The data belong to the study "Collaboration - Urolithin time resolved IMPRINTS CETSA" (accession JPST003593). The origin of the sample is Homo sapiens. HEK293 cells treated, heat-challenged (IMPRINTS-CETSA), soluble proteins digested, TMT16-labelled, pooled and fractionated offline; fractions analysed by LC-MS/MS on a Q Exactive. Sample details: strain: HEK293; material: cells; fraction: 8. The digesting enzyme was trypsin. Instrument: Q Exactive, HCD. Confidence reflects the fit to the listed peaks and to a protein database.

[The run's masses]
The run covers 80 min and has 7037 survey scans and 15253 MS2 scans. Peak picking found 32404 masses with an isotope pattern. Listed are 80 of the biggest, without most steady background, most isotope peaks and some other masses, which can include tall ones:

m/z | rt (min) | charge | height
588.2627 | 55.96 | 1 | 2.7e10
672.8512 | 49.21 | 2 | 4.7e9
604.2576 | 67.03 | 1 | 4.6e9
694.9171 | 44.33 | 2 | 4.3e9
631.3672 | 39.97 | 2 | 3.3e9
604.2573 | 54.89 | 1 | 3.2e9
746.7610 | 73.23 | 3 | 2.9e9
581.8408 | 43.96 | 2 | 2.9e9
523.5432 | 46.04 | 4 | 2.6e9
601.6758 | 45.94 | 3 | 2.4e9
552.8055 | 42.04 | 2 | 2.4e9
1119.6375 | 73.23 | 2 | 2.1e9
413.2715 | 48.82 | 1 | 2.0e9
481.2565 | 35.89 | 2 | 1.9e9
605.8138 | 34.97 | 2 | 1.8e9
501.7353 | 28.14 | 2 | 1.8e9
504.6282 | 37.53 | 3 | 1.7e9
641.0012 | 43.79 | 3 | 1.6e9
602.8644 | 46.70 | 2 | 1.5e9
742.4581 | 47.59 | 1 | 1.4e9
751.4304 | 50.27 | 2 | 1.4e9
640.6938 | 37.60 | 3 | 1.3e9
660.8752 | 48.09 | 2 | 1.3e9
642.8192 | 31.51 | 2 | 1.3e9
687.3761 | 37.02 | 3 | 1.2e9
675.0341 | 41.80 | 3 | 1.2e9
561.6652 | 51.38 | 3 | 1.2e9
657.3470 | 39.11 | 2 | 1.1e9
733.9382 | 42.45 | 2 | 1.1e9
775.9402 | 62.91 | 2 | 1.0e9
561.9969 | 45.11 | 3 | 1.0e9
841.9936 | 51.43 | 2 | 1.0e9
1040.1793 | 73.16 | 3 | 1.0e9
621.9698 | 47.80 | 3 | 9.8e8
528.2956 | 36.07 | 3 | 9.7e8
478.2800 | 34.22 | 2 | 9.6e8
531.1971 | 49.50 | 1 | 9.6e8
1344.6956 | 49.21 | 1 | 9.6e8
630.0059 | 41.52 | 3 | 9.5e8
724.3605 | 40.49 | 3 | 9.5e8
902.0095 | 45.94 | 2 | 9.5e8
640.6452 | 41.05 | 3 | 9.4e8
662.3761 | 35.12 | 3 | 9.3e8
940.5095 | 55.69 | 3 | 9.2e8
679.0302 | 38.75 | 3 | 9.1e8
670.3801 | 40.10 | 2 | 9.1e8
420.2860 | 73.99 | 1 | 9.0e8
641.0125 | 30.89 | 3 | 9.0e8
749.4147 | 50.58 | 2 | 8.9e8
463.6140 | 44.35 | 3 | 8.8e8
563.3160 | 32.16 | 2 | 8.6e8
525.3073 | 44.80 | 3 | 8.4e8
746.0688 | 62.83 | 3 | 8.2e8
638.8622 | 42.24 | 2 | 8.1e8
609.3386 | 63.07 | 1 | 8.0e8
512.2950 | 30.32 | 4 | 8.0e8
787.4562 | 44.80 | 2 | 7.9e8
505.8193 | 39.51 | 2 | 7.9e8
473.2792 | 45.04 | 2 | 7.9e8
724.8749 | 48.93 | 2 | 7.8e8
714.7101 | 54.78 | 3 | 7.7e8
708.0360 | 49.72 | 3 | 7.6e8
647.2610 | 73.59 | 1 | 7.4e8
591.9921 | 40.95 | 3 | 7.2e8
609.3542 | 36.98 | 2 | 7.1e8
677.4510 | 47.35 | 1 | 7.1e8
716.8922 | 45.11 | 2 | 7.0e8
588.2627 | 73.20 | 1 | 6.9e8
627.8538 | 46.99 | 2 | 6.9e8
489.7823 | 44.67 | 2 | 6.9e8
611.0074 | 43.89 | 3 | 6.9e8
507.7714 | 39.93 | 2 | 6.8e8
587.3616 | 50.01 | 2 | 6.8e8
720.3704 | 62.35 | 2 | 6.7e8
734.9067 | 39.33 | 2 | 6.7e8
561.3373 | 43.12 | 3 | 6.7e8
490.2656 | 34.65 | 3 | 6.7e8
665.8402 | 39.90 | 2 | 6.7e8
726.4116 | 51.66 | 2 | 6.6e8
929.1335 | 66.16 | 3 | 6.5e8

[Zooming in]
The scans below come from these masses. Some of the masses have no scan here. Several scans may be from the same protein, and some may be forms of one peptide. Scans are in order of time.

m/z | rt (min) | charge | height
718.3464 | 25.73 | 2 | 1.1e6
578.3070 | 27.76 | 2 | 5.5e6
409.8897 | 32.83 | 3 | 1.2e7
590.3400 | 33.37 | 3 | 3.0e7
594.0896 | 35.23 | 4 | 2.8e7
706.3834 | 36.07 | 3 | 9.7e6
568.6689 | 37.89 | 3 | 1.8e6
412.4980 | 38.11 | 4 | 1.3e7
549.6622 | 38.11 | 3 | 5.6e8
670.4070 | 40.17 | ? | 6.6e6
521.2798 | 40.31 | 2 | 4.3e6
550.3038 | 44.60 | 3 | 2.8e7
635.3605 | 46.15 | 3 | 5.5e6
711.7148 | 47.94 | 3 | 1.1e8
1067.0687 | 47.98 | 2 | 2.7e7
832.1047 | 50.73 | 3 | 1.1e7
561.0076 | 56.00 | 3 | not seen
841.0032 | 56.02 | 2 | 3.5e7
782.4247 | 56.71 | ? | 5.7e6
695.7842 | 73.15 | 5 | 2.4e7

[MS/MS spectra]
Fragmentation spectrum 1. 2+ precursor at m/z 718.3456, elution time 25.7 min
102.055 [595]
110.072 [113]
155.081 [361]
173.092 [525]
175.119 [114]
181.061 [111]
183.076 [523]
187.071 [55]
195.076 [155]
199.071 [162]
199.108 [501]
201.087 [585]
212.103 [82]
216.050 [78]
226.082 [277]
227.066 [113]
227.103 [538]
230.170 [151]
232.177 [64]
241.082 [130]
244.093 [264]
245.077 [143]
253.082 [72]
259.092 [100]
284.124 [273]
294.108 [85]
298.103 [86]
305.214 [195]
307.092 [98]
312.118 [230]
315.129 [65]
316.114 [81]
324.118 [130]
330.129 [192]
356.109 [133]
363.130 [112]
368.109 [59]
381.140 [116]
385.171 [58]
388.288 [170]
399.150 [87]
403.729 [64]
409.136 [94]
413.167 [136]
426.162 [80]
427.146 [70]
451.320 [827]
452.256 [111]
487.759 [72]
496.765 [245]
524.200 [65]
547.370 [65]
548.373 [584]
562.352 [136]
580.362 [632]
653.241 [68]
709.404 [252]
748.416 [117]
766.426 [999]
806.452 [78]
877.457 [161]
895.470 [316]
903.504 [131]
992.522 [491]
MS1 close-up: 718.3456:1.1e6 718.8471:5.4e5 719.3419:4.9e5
Peak labels: y1 451.32, y2 580.36, y3 709.40, y4 766.43, y5 895.47, y6 992.52, y6^2 496.77, b2 201.09, b3 330.13, y2-18 562.35, y4-18 748.42, y5-18 877.46, y6-18^2 487.76, b2-18 183.08, b3-18 312.12, b4-18 426.16, b4-17 427.15, b5-17 524.20, b6-17 653.24, a1 102.06, a2 173.09, int(EG) 187.07, int(PE-28) 199.11, int(NP) 212.10, int(EN-18) 226.08, int(PE) 227.10, int(EE-18) 241.08, int(EN) 244.09, int(EE) 259.09, int(PEG) 284.12, int(EGE-18) 298.10, int(AEN) 315.13, int(EGE) 316.11, int(PEGE) 413.17, cleaved tag 305.21
Peptide call: EAENPEGEEK[+304.2071] (prob. 0.99)

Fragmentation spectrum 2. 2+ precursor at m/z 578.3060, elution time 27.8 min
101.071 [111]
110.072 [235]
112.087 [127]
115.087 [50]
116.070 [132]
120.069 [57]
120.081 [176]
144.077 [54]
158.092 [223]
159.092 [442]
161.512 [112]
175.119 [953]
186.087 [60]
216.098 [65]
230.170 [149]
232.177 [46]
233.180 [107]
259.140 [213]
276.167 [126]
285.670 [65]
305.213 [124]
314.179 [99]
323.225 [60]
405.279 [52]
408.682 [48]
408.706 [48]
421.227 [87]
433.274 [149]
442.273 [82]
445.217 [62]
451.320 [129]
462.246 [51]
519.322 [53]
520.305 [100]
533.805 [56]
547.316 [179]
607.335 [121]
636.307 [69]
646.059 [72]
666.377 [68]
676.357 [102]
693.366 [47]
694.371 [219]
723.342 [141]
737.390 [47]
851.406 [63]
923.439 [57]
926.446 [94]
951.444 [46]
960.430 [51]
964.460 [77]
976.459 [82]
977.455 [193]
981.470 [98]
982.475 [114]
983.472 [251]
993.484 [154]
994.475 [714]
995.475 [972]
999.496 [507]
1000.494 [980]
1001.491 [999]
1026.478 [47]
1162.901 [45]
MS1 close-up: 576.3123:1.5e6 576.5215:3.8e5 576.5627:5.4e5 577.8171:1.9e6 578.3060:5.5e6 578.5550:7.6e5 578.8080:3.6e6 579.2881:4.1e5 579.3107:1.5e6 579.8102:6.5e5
Peak labels: y1 175.12, y2 276.17, y3 462.25, y5 636.31, y6 723.34, b1 433.27, b2 520.31, b3 607.34, b4 694.37, y1-17 158.09, y2-17 259.14, y3-17 445.22, b4-18 676.36, b6-17 964.46, a1 405.28, a4 666.38, Q immonium 101.07, R-17 immonium 112.09, W immonium 159.09, cleaved tag 305.21
Peptide call: [+304.2071]-QSSSWTR (prob. 0.99)

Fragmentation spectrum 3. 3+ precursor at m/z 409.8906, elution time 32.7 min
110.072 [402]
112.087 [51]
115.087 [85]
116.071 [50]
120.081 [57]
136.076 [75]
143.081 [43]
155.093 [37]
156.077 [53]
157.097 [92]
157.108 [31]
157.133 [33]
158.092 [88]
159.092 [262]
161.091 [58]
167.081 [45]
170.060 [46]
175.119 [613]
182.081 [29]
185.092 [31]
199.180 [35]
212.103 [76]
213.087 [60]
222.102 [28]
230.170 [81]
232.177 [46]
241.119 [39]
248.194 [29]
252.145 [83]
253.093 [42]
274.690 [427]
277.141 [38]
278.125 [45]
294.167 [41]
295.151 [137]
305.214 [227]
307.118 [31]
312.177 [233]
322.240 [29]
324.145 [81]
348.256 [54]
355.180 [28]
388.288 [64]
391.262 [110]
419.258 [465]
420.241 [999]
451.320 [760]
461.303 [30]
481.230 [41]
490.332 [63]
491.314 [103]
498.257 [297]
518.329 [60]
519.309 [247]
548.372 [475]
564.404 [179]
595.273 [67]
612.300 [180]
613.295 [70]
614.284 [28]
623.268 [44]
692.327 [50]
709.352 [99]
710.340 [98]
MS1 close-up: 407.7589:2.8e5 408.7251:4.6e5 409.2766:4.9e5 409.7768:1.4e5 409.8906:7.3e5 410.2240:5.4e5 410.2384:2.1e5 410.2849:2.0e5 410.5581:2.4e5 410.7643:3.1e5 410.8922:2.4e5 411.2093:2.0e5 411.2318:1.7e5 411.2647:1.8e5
Peak labels: y1 175.12, y2 312.18, y3 498.26, y4 612.30, y5 709.35, y5^2 355.18, b1 420.24, b2 519.31, y1-18 157.11, y1-17 158.09, y2-18 294.17, y2-17 295.15, y3-17 481.23, y3-17^2 241.12, y4-17 595.27, y5-17 692.33, a2 491.31, int(PN) 212.10, int(WH) 324.15, H immonium 110.07, R-17 immonium 112.09, W immonium 159.09, cleaved tag 305.21
Peptide call: [+304.2071]-N[+0.9840]VPNWHR (prob. 0.95)

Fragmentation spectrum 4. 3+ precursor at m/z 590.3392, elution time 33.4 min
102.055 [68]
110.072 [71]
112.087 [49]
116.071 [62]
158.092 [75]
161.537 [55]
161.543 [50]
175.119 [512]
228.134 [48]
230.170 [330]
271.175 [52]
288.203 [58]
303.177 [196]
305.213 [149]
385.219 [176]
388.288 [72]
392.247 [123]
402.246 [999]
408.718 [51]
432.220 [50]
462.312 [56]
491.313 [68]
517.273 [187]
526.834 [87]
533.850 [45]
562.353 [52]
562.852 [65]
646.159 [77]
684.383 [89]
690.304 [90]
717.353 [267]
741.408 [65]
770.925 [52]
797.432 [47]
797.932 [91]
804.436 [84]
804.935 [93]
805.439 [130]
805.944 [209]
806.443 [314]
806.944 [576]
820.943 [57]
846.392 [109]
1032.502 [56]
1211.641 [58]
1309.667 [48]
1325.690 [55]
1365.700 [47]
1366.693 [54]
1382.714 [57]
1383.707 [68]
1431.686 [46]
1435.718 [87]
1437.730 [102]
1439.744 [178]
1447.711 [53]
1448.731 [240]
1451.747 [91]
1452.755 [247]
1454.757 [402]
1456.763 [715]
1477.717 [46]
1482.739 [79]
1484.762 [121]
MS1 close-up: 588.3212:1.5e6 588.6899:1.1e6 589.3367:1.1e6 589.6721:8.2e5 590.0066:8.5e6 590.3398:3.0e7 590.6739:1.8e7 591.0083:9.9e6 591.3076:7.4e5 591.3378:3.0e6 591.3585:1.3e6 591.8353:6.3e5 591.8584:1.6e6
Peak labels: y1 175.12, y2 288.20, y3 402.25, y4 517.27, y6 717.35, y7 846.39, b1 392.25, b2 491.31, b3^2 462.31, b4^2 526.83, b5^2 562.35, b7^2 684.38, b8^2 741.41, y1-17 158.09, y2-17 271.18, y3-17 385.22, E immonium 102.06, R-17 immonium 112.09, cleaved tag 305.21, b5^2 isotope 562.85
Peptide call: [+304.2071]-SVK[+304.2071]EAEDNIR (prob. 0.99)

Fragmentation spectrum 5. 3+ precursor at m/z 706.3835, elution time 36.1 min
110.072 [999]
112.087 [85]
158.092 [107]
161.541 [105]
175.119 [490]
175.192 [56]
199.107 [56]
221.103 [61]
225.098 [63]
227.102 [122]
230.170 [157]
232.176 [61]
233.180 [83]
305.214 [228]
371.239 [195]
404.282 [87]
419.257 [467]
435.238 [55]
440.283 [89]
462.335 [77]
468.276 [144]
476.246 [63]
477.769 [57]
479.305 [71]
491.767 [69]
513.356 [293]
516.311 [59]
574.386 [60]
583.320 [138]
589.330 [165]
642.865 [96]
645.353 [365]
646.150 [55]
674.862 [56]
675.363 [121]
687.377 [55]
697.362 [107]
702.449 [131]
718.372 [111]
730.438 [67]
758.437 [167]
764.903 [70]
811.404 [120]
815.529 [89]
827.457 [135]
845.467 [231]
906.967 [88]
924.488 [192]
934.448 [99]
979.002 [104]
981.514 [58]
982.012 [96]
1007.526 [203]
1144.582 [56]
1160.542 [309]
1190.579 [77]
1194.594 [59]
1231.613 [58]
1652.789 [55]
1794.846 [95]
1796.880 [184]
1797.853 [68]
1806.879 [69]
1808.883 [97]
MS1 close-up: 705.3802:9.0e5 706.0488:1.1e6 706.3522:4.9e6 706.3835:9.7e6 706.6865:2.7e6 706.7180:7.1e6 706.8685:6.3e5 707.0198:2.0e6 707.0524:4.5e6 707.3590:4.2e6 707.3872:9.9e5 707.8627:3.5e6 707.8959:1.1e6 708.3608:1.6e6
Peak labels: y1 175.12, y4 476.25, y5 589.33, y6 718.37, y8 934.45, b1 468.28, b7^2 764.90, y1-17 158.09, a1 440.28, R-17 immonium 112.09, cleaved tag 305.21
Peptide call: [+304.2071]-YK[+304.2071]PE[+57.0215]SEELTAER (prob. 0.35)

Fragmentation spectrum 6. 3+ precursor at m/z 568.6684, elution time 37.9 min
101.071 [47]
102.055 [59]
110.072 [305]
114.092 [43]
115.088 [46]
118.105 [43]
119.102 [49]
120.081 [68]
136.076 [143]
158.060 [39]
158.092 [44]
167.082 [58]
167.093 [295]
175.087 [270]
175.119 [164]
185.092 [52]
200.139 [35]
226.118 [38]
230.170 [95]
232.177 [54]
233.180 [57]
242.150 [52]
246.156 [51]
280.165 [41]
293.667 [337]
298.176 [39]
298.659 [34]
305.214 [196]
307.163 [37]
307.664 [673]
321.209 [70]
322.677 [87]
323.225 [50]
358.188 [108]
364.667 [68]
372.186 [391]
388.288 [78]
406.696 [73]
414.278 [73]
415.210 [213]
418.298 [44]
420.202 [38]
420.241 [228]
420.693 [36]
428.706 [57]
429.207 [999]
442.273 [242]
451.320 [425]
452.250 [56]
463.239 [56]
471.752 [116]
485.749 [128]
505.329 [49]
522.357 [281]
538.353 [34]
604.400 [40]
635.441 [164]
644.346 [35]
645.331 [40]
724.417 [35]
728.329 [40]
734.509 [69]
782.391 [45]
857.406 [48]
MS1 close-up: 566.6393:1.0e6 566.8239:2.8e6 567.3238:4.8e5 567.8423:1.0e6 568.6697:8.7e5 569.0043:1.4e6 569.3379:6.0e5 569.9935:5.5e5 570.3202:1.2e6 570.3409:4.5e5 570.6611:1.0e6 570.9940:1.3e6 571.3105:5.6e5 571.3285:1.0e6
Peak labels: y1 451.32, y2 522.36, y3 635.44, y4 734.51, b1 420.24, b2^2 307.66, b3^2 372.19, b4 857.41, b4^2 429.21, b5^2 485.75, y2-17 505.33, b2-18^2 298.66, b4-18^2 420.20, b4-17^2 420.69, E immonium 102.06, H immonium 110.07, cleaved tag 305.21
Peptide call: [+304.2071]-DH[+57.0215]ENIVIAK[+304.2071] (prob. 0.75)

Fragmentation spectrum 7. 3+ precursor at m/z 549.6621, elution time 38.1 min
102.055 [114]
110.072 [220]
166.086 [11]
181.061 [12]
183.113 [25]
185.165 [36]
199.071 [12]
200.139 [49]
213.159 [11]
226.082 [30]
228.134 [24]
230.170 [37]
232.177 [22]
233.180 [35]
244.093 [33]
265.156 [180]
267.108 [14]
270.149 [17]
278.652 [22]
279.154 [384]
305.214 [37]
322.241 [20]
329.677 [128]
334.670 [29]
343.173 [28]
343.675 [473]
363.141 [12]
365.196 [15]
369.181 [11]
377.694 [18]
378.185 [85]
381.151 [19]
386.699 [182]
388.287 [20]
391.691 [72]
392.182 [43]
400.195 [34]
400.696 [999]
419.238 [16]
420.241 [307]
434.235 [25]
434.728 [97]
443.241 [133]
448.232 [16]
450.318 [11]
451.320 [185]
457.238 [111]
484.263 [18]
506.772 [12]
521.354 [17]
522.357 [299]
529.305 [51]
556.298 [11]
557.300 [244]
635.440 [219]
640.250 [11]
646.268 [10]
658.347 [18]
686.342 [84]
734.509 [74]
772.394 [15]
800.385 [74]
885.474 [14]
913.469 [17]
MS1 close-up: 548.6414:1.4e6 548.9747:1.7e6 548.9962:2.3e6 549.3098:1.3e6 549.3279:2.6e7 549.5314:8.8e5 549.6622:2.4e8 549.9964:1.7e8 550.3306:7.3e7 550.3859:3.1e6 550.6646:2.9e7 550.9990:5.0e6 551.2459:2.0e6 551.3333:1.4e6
Peak labels: y1 451.32, y2 522.36, y3 635.44, y4 734.51, b1 420.24, b2 557.30, b2^2 279.15, b3 686.34, b3^2 343.68, b4 800.39, b4^2 400.70, b5 913.47, b5^2 457.24, b6^2 506.77, b2-18^2 270.15, b3-18^2 334.67, b4-18^2 391.69, b4-17^2 392.18, b5-18^2 448.23, a2 529.31, a3 658.35, a4 772.39, a5 885.47, int(IV-28) 185.17, int(NI-28) 200.14, int(IV) 213.16, int(EN-18) 226.08, int(NI) 228.13, int(EN) 244.09, int(HE) 267.11, int(HEN-18) 363.14, int(HEN) 381.15, E immonium 102.06, H immonium 110.07, cleaved tag 305.21
Peptide call: [+304.2071]-DHENIVIAK[+304.2071] (prob. 0.99)

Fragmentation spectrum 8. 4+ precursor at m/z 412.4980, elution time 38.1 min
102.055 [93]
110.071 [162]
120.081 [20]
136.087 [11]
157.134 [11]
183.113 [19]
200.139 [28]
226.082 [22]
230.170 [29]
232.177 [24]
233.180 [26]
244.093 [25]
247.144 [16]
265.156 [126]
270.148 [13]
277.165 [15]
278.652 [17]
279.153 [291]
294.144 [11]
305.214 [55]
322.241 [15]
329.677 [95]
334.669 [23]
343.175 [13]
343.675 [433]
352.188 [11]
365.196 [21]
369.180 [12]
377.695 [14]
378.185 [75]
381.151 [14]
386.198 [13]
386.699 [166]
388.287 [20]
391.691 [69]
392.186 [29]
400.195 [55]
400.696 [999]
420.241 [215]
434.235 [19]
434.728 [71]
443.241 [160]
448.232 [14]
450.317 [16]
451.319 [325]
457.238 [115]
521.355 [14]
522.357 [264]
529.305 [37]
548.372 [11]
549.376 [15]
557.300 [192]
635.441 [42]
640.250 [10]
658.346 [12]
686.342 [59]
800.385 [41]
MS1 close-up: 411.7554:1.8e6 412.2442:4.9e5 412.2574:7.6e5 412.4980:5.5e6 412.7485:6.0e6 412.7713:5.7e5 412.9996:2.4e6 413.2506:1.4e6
The same neutral mass as scan 7, at another charge and at about the same time. The peaks in common include scan 7's b3, b3^2, b4, b4^2, b5^2, y1, y2 and y3.
Peak labels: y1 451.32, y2 522.36, y3 635.44, b1 420.24, b2 557.30, b2^2 279.15, b3 686.34, b3^2 343.68, b4 800.39, b4^2 400.70, b5^2 457.24, b2-18^2 270.15, b3-18^2 334.67, b4-18^2 391.69, b4-17^2 392.19, b5-18^2 448.23, a2 529.31, a3 658.35, int(EN-18) 226.08, int(EN) 244.09, int(HEN) 381.15, E immonium 102.06, H immonium 110.07, cleaved tag 305.21
Peptide call: [+304.2071]-DHENIVIAK[+304.2071] (prob. 0.99)

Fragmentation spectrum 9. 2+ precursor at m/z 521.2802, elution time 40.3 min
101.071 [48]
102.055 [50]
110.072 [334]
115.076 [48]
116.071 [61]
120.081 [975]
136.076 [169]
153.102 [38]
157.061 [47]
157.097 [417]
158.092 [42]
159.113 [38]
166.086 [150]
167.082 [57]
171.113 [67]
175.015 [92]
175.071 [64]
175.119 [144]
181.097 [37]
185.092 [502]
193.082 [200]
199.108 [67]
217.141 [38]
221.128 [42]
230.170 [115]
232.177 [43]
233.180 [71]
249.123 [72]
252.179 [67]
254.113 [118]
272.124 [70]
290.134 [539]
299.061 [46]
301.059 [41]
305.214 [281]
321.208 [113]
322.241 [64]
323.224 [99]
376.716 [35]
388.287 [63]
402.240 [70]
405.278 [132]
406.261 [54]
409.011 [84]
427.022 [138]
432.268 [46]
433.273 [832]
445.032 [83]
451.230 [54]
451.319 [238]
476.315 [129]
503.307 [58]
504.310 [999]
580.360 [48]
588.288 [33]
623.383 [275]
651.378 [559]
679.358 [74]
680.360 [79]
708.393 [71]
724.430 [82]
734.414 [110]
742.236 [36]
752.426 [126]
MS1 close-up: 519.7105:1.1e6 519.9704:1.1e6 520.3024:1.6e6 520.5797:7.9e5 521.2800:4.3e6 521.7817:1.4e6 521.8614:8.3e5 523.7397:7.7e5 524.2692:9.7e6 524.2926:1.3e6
Peak labels: y2 193.08, y3 290.13, b1 433.27, b2 504.31, b3 651.38, b4 752.43, y2-18 175.07, y3-18 272.12, b4-18 734.41, a1 405.28, a2 476.32, a3 623.38, a4 724.43, int(PS-28) 157.10, int(PS-18) 167.08, int(TP-28) 171.11, int(TP-18) 181.10, int(PS) 185.09, int(TP) 199.11, int(FT-28) 221.13, int(FT) 249.12, Q immonium 101.07, F immonium 120.08, cleaved tag 305.21
Peptide call: [+304.2071]-QAFTPSS (prob. 0.90)

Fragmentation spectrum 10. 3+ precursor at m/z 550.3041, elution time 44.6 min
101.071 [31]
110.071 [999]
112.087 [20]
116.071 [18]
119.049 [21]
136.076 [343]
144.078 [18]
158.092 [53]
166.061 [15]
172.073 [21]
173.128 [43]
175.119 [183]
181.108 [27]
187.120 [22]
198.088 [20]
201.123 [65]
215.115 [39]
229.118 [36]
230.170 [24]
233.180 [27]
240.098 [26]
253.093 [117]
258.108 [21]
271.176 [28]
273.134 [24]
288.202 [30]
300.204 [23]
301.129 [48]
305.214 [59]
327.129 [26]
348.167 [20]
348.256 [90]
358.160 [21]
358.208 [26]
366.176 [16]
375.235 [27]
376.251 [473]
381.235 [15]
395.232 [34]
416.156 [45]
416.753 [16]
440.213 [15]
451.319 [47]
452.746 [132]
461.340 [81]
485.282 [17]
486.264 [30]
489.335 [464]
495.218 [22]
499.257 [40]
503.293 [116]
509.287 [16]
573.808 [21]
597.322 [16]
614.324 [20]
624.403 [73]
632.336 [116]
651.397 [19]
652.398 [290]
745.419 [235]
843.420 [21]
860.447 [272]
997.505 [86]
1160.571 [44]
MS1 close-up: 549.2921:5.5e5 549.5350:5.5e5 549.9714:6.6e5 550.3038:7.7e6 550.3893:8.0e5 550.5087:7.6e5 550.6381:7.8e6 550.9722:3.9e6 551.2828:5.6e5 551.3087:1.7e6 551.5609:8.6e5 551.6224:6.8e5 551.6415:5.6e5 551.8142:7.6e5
Peak labels: y1 175.12, y2 288.20, y3 375.24, y4 503.29, y5 632.34, y6 745.42, y7 860.45, y8 997.51, y8^2 499.26, y9 1160.57, b1 376.25, b2 489.34, b3 652.40, b4^2 395.23, b5^2 452.75, b6^2 509.29, b7^2 573.81, y1-17 158.09, y2-17 271.18, y3-17 358.21, y4-18 485.28, y4-17 486.26, y5-18 614.32, y7-17 843.42, a1 348.26, a2 461.34, a3 624.40, int(SI-28) 173.13, int(SI) 201.12, int(DL) 229.12, int(EQ-18) 240.10, int(HD) 253.09, int(EQ) 258.11, int(YH-28) 273.13, int(YH) 301.13, int(DLE) 358.16, int(HDL) 366.18, int(YHD) 416.16, int(HDLE) 495.22, Q immonium 101.07, H immonium 110.07, R-17 immonium 112.09, Y immonium 136.08, cleaved tag 305.21
Peptide call: [+304.2071]-AIYHDLEQSIR (prob. 0.99)

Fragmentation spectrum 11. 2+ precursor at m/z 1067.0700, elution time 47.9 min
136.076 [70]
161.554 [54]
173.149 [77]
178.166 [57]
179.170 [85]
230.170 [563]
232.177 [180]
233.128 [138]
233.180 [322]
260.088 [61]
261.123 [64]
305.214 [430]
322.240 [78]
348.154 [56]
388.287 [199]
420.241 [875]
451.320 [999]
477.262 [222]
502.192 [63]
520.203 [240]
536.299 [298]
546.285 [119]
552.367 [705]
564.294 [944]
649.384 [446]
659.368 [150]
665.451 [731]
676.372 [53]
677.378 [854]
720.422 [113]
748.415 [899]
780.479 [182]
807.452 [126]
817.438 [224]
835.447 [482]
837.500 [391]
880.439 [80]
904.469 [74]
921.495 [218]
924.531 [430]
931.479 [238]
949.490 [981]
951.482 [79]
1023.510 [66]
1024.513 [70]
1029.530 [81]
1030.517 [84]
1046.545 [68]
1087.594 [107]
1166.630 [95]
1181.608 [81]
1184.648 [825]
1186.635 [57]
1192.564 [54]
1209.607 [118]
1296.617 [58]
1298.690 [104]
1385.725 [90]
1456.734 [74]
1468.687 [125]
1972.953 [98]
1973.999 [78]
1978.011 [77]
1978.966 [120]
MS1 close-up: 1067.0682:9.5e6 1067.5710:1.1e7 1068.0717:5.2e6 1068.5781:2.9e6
Peak labels: y1 451.32, y2 552.37, y3 665.45, y4 780.48, y5 837.50, y6 924.53, y7 1087.59, y8 1184.65, y9 1298.69, y10 1385.73, b1 420.24, b2 477.26, b3 564.29, b4 677.38, b5 748.42, b6 835.45, b7 949.49, b8 1046.55, b9 1209.61, b12 1468.69, y8-18 1166.63, b3-18 546.29, b4-18 659.37, b6-18 817.44, b7-18 931.48, a3 536.30, a4 649.38, a5 720.42, a6 807.45, a7 921.50, a9 1181.61, int(PY-28) 233.13, int(SGD) 260.09, int(PY) 261.12, int(PYS) 348.15, int(PYSGD) 520.20, Y immonium 136.08, cleaved tag 305.21
Peptide call: [+304.2071]-DGSLASNPYSGDLTK[+304.2071] (prob. 0.99)

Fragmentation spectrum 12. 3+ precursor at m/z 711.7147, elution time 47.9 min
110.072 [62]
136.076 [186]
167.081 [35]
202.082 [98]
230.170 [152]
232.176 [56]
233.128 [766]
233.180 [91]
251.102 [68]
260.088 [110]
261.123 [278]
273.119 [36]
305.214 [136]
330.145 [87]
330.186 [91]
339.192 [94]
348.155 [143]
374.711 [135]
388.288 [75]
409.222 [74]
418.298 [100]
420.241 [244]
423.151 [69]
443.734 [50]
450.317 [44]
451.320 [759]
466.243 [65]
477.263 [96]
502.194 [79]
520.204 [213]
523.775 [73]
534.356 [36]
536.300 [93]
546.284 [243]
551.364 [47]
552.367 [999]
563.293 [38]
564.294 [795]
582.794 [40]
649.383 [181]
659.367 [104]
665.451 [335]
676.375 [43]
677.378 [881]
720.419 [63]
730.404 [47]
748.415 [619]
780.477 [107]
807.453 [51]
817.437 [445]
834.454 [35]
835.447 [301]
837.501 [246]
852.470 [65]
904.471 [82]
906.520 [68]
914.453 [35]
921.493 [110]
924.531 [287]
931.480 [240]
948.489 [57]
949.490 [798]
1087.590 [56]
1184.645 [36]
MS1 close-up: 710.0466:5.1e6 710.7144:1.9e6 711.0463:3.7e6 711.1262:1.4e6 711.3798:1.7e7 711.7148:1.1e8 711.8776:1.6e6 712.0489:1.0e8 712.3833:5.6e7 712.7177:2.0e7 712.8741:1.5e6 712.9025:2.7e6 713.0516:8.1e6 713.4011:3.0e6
Same neutral mass as scan 11, at another charge and at about the same time. Shared peaks include scan 11's y1, y2, y3, y4, y5, y6, y7 and y8.
Peak labels: y1 451.32, y2 552.37, y3 665.45, y4 780.48, y5 837.50, y6 924.53, y7 1087.59, y8 1184.65, b1 420.24, b2 477.26, b3 564.29, b4 677.38, b5 748.42, b6 835.45, b7 949.49, y2-18 534.36, y6-18 906.52, b3-18 546.28, b4-18 659.37, b5-18 730.40, b6-18 817.44, b7-18 931.48, a3 536.30, a4 649.38, a5 720.42, a6 807.45, a7 921.49, int(SN) 202.08, int(PY-28) 233.13, int(YS) 251.10, int(SGD) 260.09, int(PY) 261.12, int(ASN) 273.12, int(PYS-18) 330.15, int(PYS) 348.16, int(YSGD) 423.15, int(PYSGD) 520.20, Y immonium 136.08, cleaved tag 305.21
Peptide call: [+304.2071]-DGSLASNPYSGDLTK[+304.2071] (prob. 0.99)

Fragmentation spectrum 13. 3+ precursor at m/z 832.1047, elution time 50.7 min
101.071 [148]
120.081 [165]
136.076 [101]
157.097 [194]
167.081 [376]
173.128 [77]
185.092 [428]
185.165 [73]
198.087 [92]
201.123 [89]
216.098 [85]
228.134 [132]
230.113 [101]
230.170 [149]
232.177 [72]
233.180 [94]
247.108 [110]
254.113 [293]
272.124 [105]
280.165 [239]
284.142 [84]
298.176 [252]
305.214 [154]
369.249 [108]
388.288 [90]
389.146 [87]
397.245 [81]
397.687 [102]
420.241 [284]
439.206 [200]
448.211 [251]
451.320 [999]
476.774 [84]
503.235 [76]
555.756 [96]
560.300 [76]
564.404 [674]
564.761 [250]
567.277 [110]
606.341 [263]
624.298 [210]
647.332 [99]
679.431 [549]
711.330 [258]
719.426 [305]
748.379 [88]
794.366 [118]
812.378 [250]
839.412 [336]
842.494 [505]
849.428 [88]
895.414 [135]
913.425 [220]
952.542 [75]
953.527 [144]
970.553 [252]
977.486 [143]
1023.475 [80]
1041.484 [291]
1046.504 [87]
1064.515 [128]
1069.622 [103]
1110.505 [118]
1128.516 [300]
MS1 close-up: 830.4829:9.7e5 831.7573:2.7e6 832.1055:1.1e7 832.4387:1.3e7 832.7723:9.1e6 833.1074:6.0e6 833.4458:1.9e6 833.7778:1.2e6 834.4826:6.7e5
Peak labels: y1 451.32, y2 564.40, y3 679.43, y4 842.49, y5 970.55, y6 1069.62, b1 420.24, b2 567.28, b3 624.30, b4 711.33, b5 812.38, b6 913.43, b7 1041.48, b8 1128.52, y5-18 952.54, y5-17 953.53, y5-18^2 476.77, b3-64 560.30, b4-64 647.33, b5-64 748.38, b5-18 794.37, b6-64 849.43, b6-18 895.41, b7-64 977.49, b7-18 1023.48, b8-64 1064.52, b8-18 1110.51, int(SP-28) 157.10, int(SP-18) 167.08, int(SL-28) 173.13, int(SP) 185.09, int(QS-18) 198.09, int(SL) 201.12, int(QS) 216.10, int(VQ) 228.13, int(TQ) 230.11, int(SPS-18) 254.11, int(SPS) 272.12, int(PSL-18) 280.17, int(PSL) 298.18, int(PSLV) 397.25, Q immonium 101.07, Y immonium 136.08, cleaved tag 305.21
Peptide call: [+304.2071]-DM[+15.9949]GSTTQSPSLVQYDLK[+304.2071] (prob. 0.99)

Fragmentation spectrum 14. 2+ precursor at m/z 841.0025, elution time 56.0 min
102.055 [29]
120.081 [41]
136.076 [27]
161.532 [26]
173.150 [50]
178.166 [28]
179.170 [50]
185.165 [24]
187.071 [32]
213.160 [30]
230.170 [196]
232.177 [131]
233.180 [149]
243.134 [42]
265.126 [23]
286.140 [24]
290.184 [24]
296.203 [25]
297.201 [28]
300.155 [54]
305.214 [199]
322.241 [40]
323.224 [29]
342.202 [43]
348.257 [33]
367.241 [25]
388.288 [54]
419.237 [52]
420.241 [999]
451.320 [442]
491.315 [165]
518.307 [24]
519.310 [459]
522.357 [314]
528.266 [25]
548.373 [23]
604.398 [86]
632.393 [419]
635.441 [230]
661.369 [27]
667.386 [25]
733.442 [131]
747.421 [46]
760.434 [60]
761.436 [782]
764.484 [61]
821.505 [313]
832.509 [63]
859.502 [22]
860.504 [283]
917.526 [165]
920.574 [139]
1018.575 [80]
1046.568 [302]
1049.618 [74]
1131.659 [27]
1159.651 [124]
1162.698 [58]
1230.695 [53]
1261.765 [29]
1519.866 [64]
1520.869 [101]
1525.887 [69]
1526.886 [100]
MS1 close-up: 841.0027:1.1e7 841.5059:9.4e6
Peak labels: y1 451.32, y2 522.36, y3 635.44, y4 764.48, y5 821.51, y6 920.57, y7 1049.62, y8 1162.70, y9 1261.77, b1 420.24, b2 519.31, b3 632.39, b4 761.44, b5 860.50, b6 917.53, b7 1046.57, b8 1159.65, b9 1230.70, a2 491.32, a3 604.40, a4 733.44, a5 832.51, a7 1018.58, a8 1131.66, int(VL-28) 185.17, int(GE) 187.07, int(VL) 213.16, int(LE) 243.13, int(EVG) 286.14, int(GEL) 300.16, int(VLE) 342.20, E immonium 102.06, cleaved tag 305.21
Peptide call: [+304.2071]-DVLEVGELAK[+304.2071] (prob. 0.99)

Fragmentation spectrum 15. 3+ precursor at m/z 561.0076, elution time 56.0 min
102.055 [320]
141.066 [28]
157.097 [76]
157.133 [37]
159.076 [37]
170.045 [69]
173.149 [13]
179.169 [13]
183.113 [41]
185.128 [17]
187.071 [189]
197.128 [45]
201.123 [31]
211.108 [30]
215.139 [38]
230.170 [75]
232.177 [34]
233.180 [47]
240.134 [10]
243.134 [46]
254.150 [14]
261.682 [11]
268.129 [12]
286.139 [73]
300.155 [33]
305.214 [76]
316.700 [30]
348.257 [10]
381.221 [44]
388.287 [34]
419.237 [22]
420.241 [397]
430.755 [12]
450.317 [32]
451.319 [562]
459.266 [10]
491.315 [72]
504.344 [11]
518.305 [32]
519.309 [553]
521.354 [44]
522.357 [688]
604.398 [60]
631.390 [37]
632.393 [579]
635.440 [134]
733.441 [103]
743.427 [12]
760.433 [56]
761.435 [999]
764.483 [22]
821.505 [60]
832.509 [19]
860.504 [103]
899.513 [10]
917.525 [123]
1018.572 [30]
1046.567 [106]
Same neutral mass as scan 14, in a different charge state and at about the same time. Recurring here: scan 14's b5, b6, b7, y1, y2, y3, y4 and y5.
Peak labels: y1 451.32, y2 522.36, y2^2 261.68, y3 635.44, y4 764.48, y5 821.51, y9^2 631.39, b1 420.24, b2 519.31, b3 632.39, b4 761.44, b5 860.50, b6 917.53, b7 1046.57, y2-18 504.34, b4-18 743.43, b6-18 899.51, a2 491.32, a3 604.40, a4 733.44, a5 832.51, a7 1018.57, int(VG) 157.10, int(LA-28) 157.13, int(GE-28) 159.08, int(LA) 185.13, int(GE) 187.07, int(LE-28) 215.14, int(LE) 243.13, int(EVG-18) 268.13, int(EVG) 286.14, int(GEL) 300.16, E immonium 102.06, cleaved tag 305.21
Peptide call: [+304.2071]-DVLEVGELAK[+304.2071] (prob. 0.99)

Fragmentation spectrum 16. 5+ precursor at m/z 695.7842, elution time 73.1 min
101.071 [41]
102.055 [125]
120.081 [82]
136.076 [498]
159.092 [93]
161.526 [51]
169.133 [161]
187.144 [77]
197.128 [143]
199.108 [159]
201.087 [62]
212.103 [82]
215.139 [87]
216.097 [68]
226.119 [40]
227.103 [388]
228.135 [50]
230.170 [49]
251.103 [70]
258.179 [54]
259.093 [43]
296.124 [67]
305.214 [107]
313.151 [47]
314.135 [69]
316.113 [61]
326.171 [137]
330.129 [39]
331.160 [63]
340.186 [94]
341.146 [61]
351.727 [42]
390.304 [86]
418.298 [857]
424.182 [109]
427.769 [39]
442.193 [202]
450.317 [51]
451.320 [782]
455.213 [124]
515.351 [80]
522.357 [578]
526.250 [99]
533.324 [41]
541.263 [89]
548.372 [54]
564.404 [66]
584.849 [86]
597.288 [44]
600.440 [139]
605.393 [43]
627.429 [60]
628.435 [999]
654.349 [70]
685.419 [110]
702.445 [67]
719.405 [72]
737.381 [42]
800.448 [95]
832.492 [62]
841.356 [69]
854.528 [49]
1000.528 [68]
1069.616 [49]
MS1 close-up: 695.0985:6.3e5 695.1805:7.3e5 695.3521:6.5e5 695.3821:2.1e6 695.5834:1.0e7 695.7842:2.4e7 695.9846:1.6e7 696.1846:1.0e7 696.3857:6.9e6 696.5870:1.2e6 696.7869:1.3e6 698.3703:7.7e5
Peak labels: y1 451.32, y2 522.36, y3 685.42, y4 800.45, y6 1000.53, b1 418.30, b2 515.35, b3 628.44, b5 854.53, b7 1069.62, a1 390.30, a3 600.44, int(PV-28) 169.13, int(IT-28) 187.14, int(PV) 197.13, int(PE-28) 199.11, int(EA) 201.09, int(NP) 212.10, int(IT) 215.14, int(SQ) 216.10, int(PE) 227.10, int(QV) 228.14, int(EE) 259.09, int(PES-18) 296.12, int(PES) 314.14, int(AED) 316.11, int(PVE) 326.17, int(EEA) 330.13, int(IPE) 340.19, int(NPE) 341.15, int(PESQ) 442.19, int(PVEE) 455.21, int(PVEEA) 526.25, int(PESQV) 541.26, int(PVEEAA) 597.29, int(PESQVI) 654.35, Q immonium 101.07, E immonium 102.06, Y immonium 136.08, cleaved tag 305.21
Peptide call: [+304.2071]-LPIPESQVITINPELPVEEAAEDYAK[+304.2071] as its M+1 isotope (prob. 0.90)

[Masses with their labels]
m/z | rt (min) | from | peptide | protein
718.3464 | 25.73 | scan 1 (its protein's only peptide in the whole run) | EAENPEGEEK[+304.2071] | HDGF (rests on one peptide)
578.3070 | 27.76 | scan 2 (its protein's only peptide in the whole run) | [+304.2071]-QSSSWTR | BAD (rests on one peptide)
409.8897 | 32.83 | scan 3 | [+304.2071]-N[+0.9840]VPNWHR | RAN
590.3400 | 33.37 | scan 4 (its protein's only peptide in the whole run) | [+304.2071]-SVK[+304.2071]EAEDNIR | PFDN1 (rests on one peptide)
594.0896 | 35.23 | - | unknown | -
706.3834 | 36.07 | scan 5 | [+304.2071]-YK[+304.2071]PE[+57.0215]SEELTAER (only a guess) | P4HB, if the peptide is right
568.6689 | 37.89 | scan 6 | [+304.2071]-DH[+57.0215]ENIVIAK[+304.2071] (uncertain) | P4HB, if the peptide is right
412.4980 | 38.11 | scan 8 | [+304.2071]-DHENIVIAK[+304.2071] | P4HB
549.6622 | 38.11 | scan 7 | [+304.2071]-DHENIVIAK[+304.2071] | P4HB
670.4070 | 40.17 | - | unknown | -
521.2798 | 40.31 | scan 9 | [+304.2071]-QAFTPSS | UBAP2L
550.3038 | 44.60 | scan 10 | [+304.2071]-AIYHDLEQSIR | PACSIN2
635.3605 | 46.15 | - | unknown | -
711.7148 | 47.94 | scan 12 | [+304.2071]-DGSLASNPYSGDLTK[+304.2071] | UBAP2L
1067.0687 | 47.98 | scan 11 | [+304.2071]-DGSLASNPYSGDLTK[+304.2071] | UBAP2L
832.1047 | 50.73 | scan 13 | [+304.2071]-DM[+15.9949]GSTTQSPSLVQYDLK[+304.2071] | UBAP2L
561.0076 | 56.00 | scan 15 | [+304.2071]-DVLEVGELAK[+304.2071] | NAA50
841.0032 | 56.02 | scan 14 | [+304.2071]-DVLEVGELAK[+304.2071] | NAA50
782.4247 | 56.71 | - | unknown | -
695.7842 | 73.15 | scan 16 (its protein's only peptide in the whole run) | [+304.2071]-LPIPESQVITINPELPVEEAAEDYAK[+304.2071] as its M+1 isotope | PGLS (rests on one peptide)

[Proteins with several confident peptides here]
- Scans 9, 11, 12 and 13: 3 peptides of Ubiquitin-associated protein 2-like (UBAP2L, Q14157). These scans cover residues 391-407, 422-428 and 850-864 of its 1087 residues.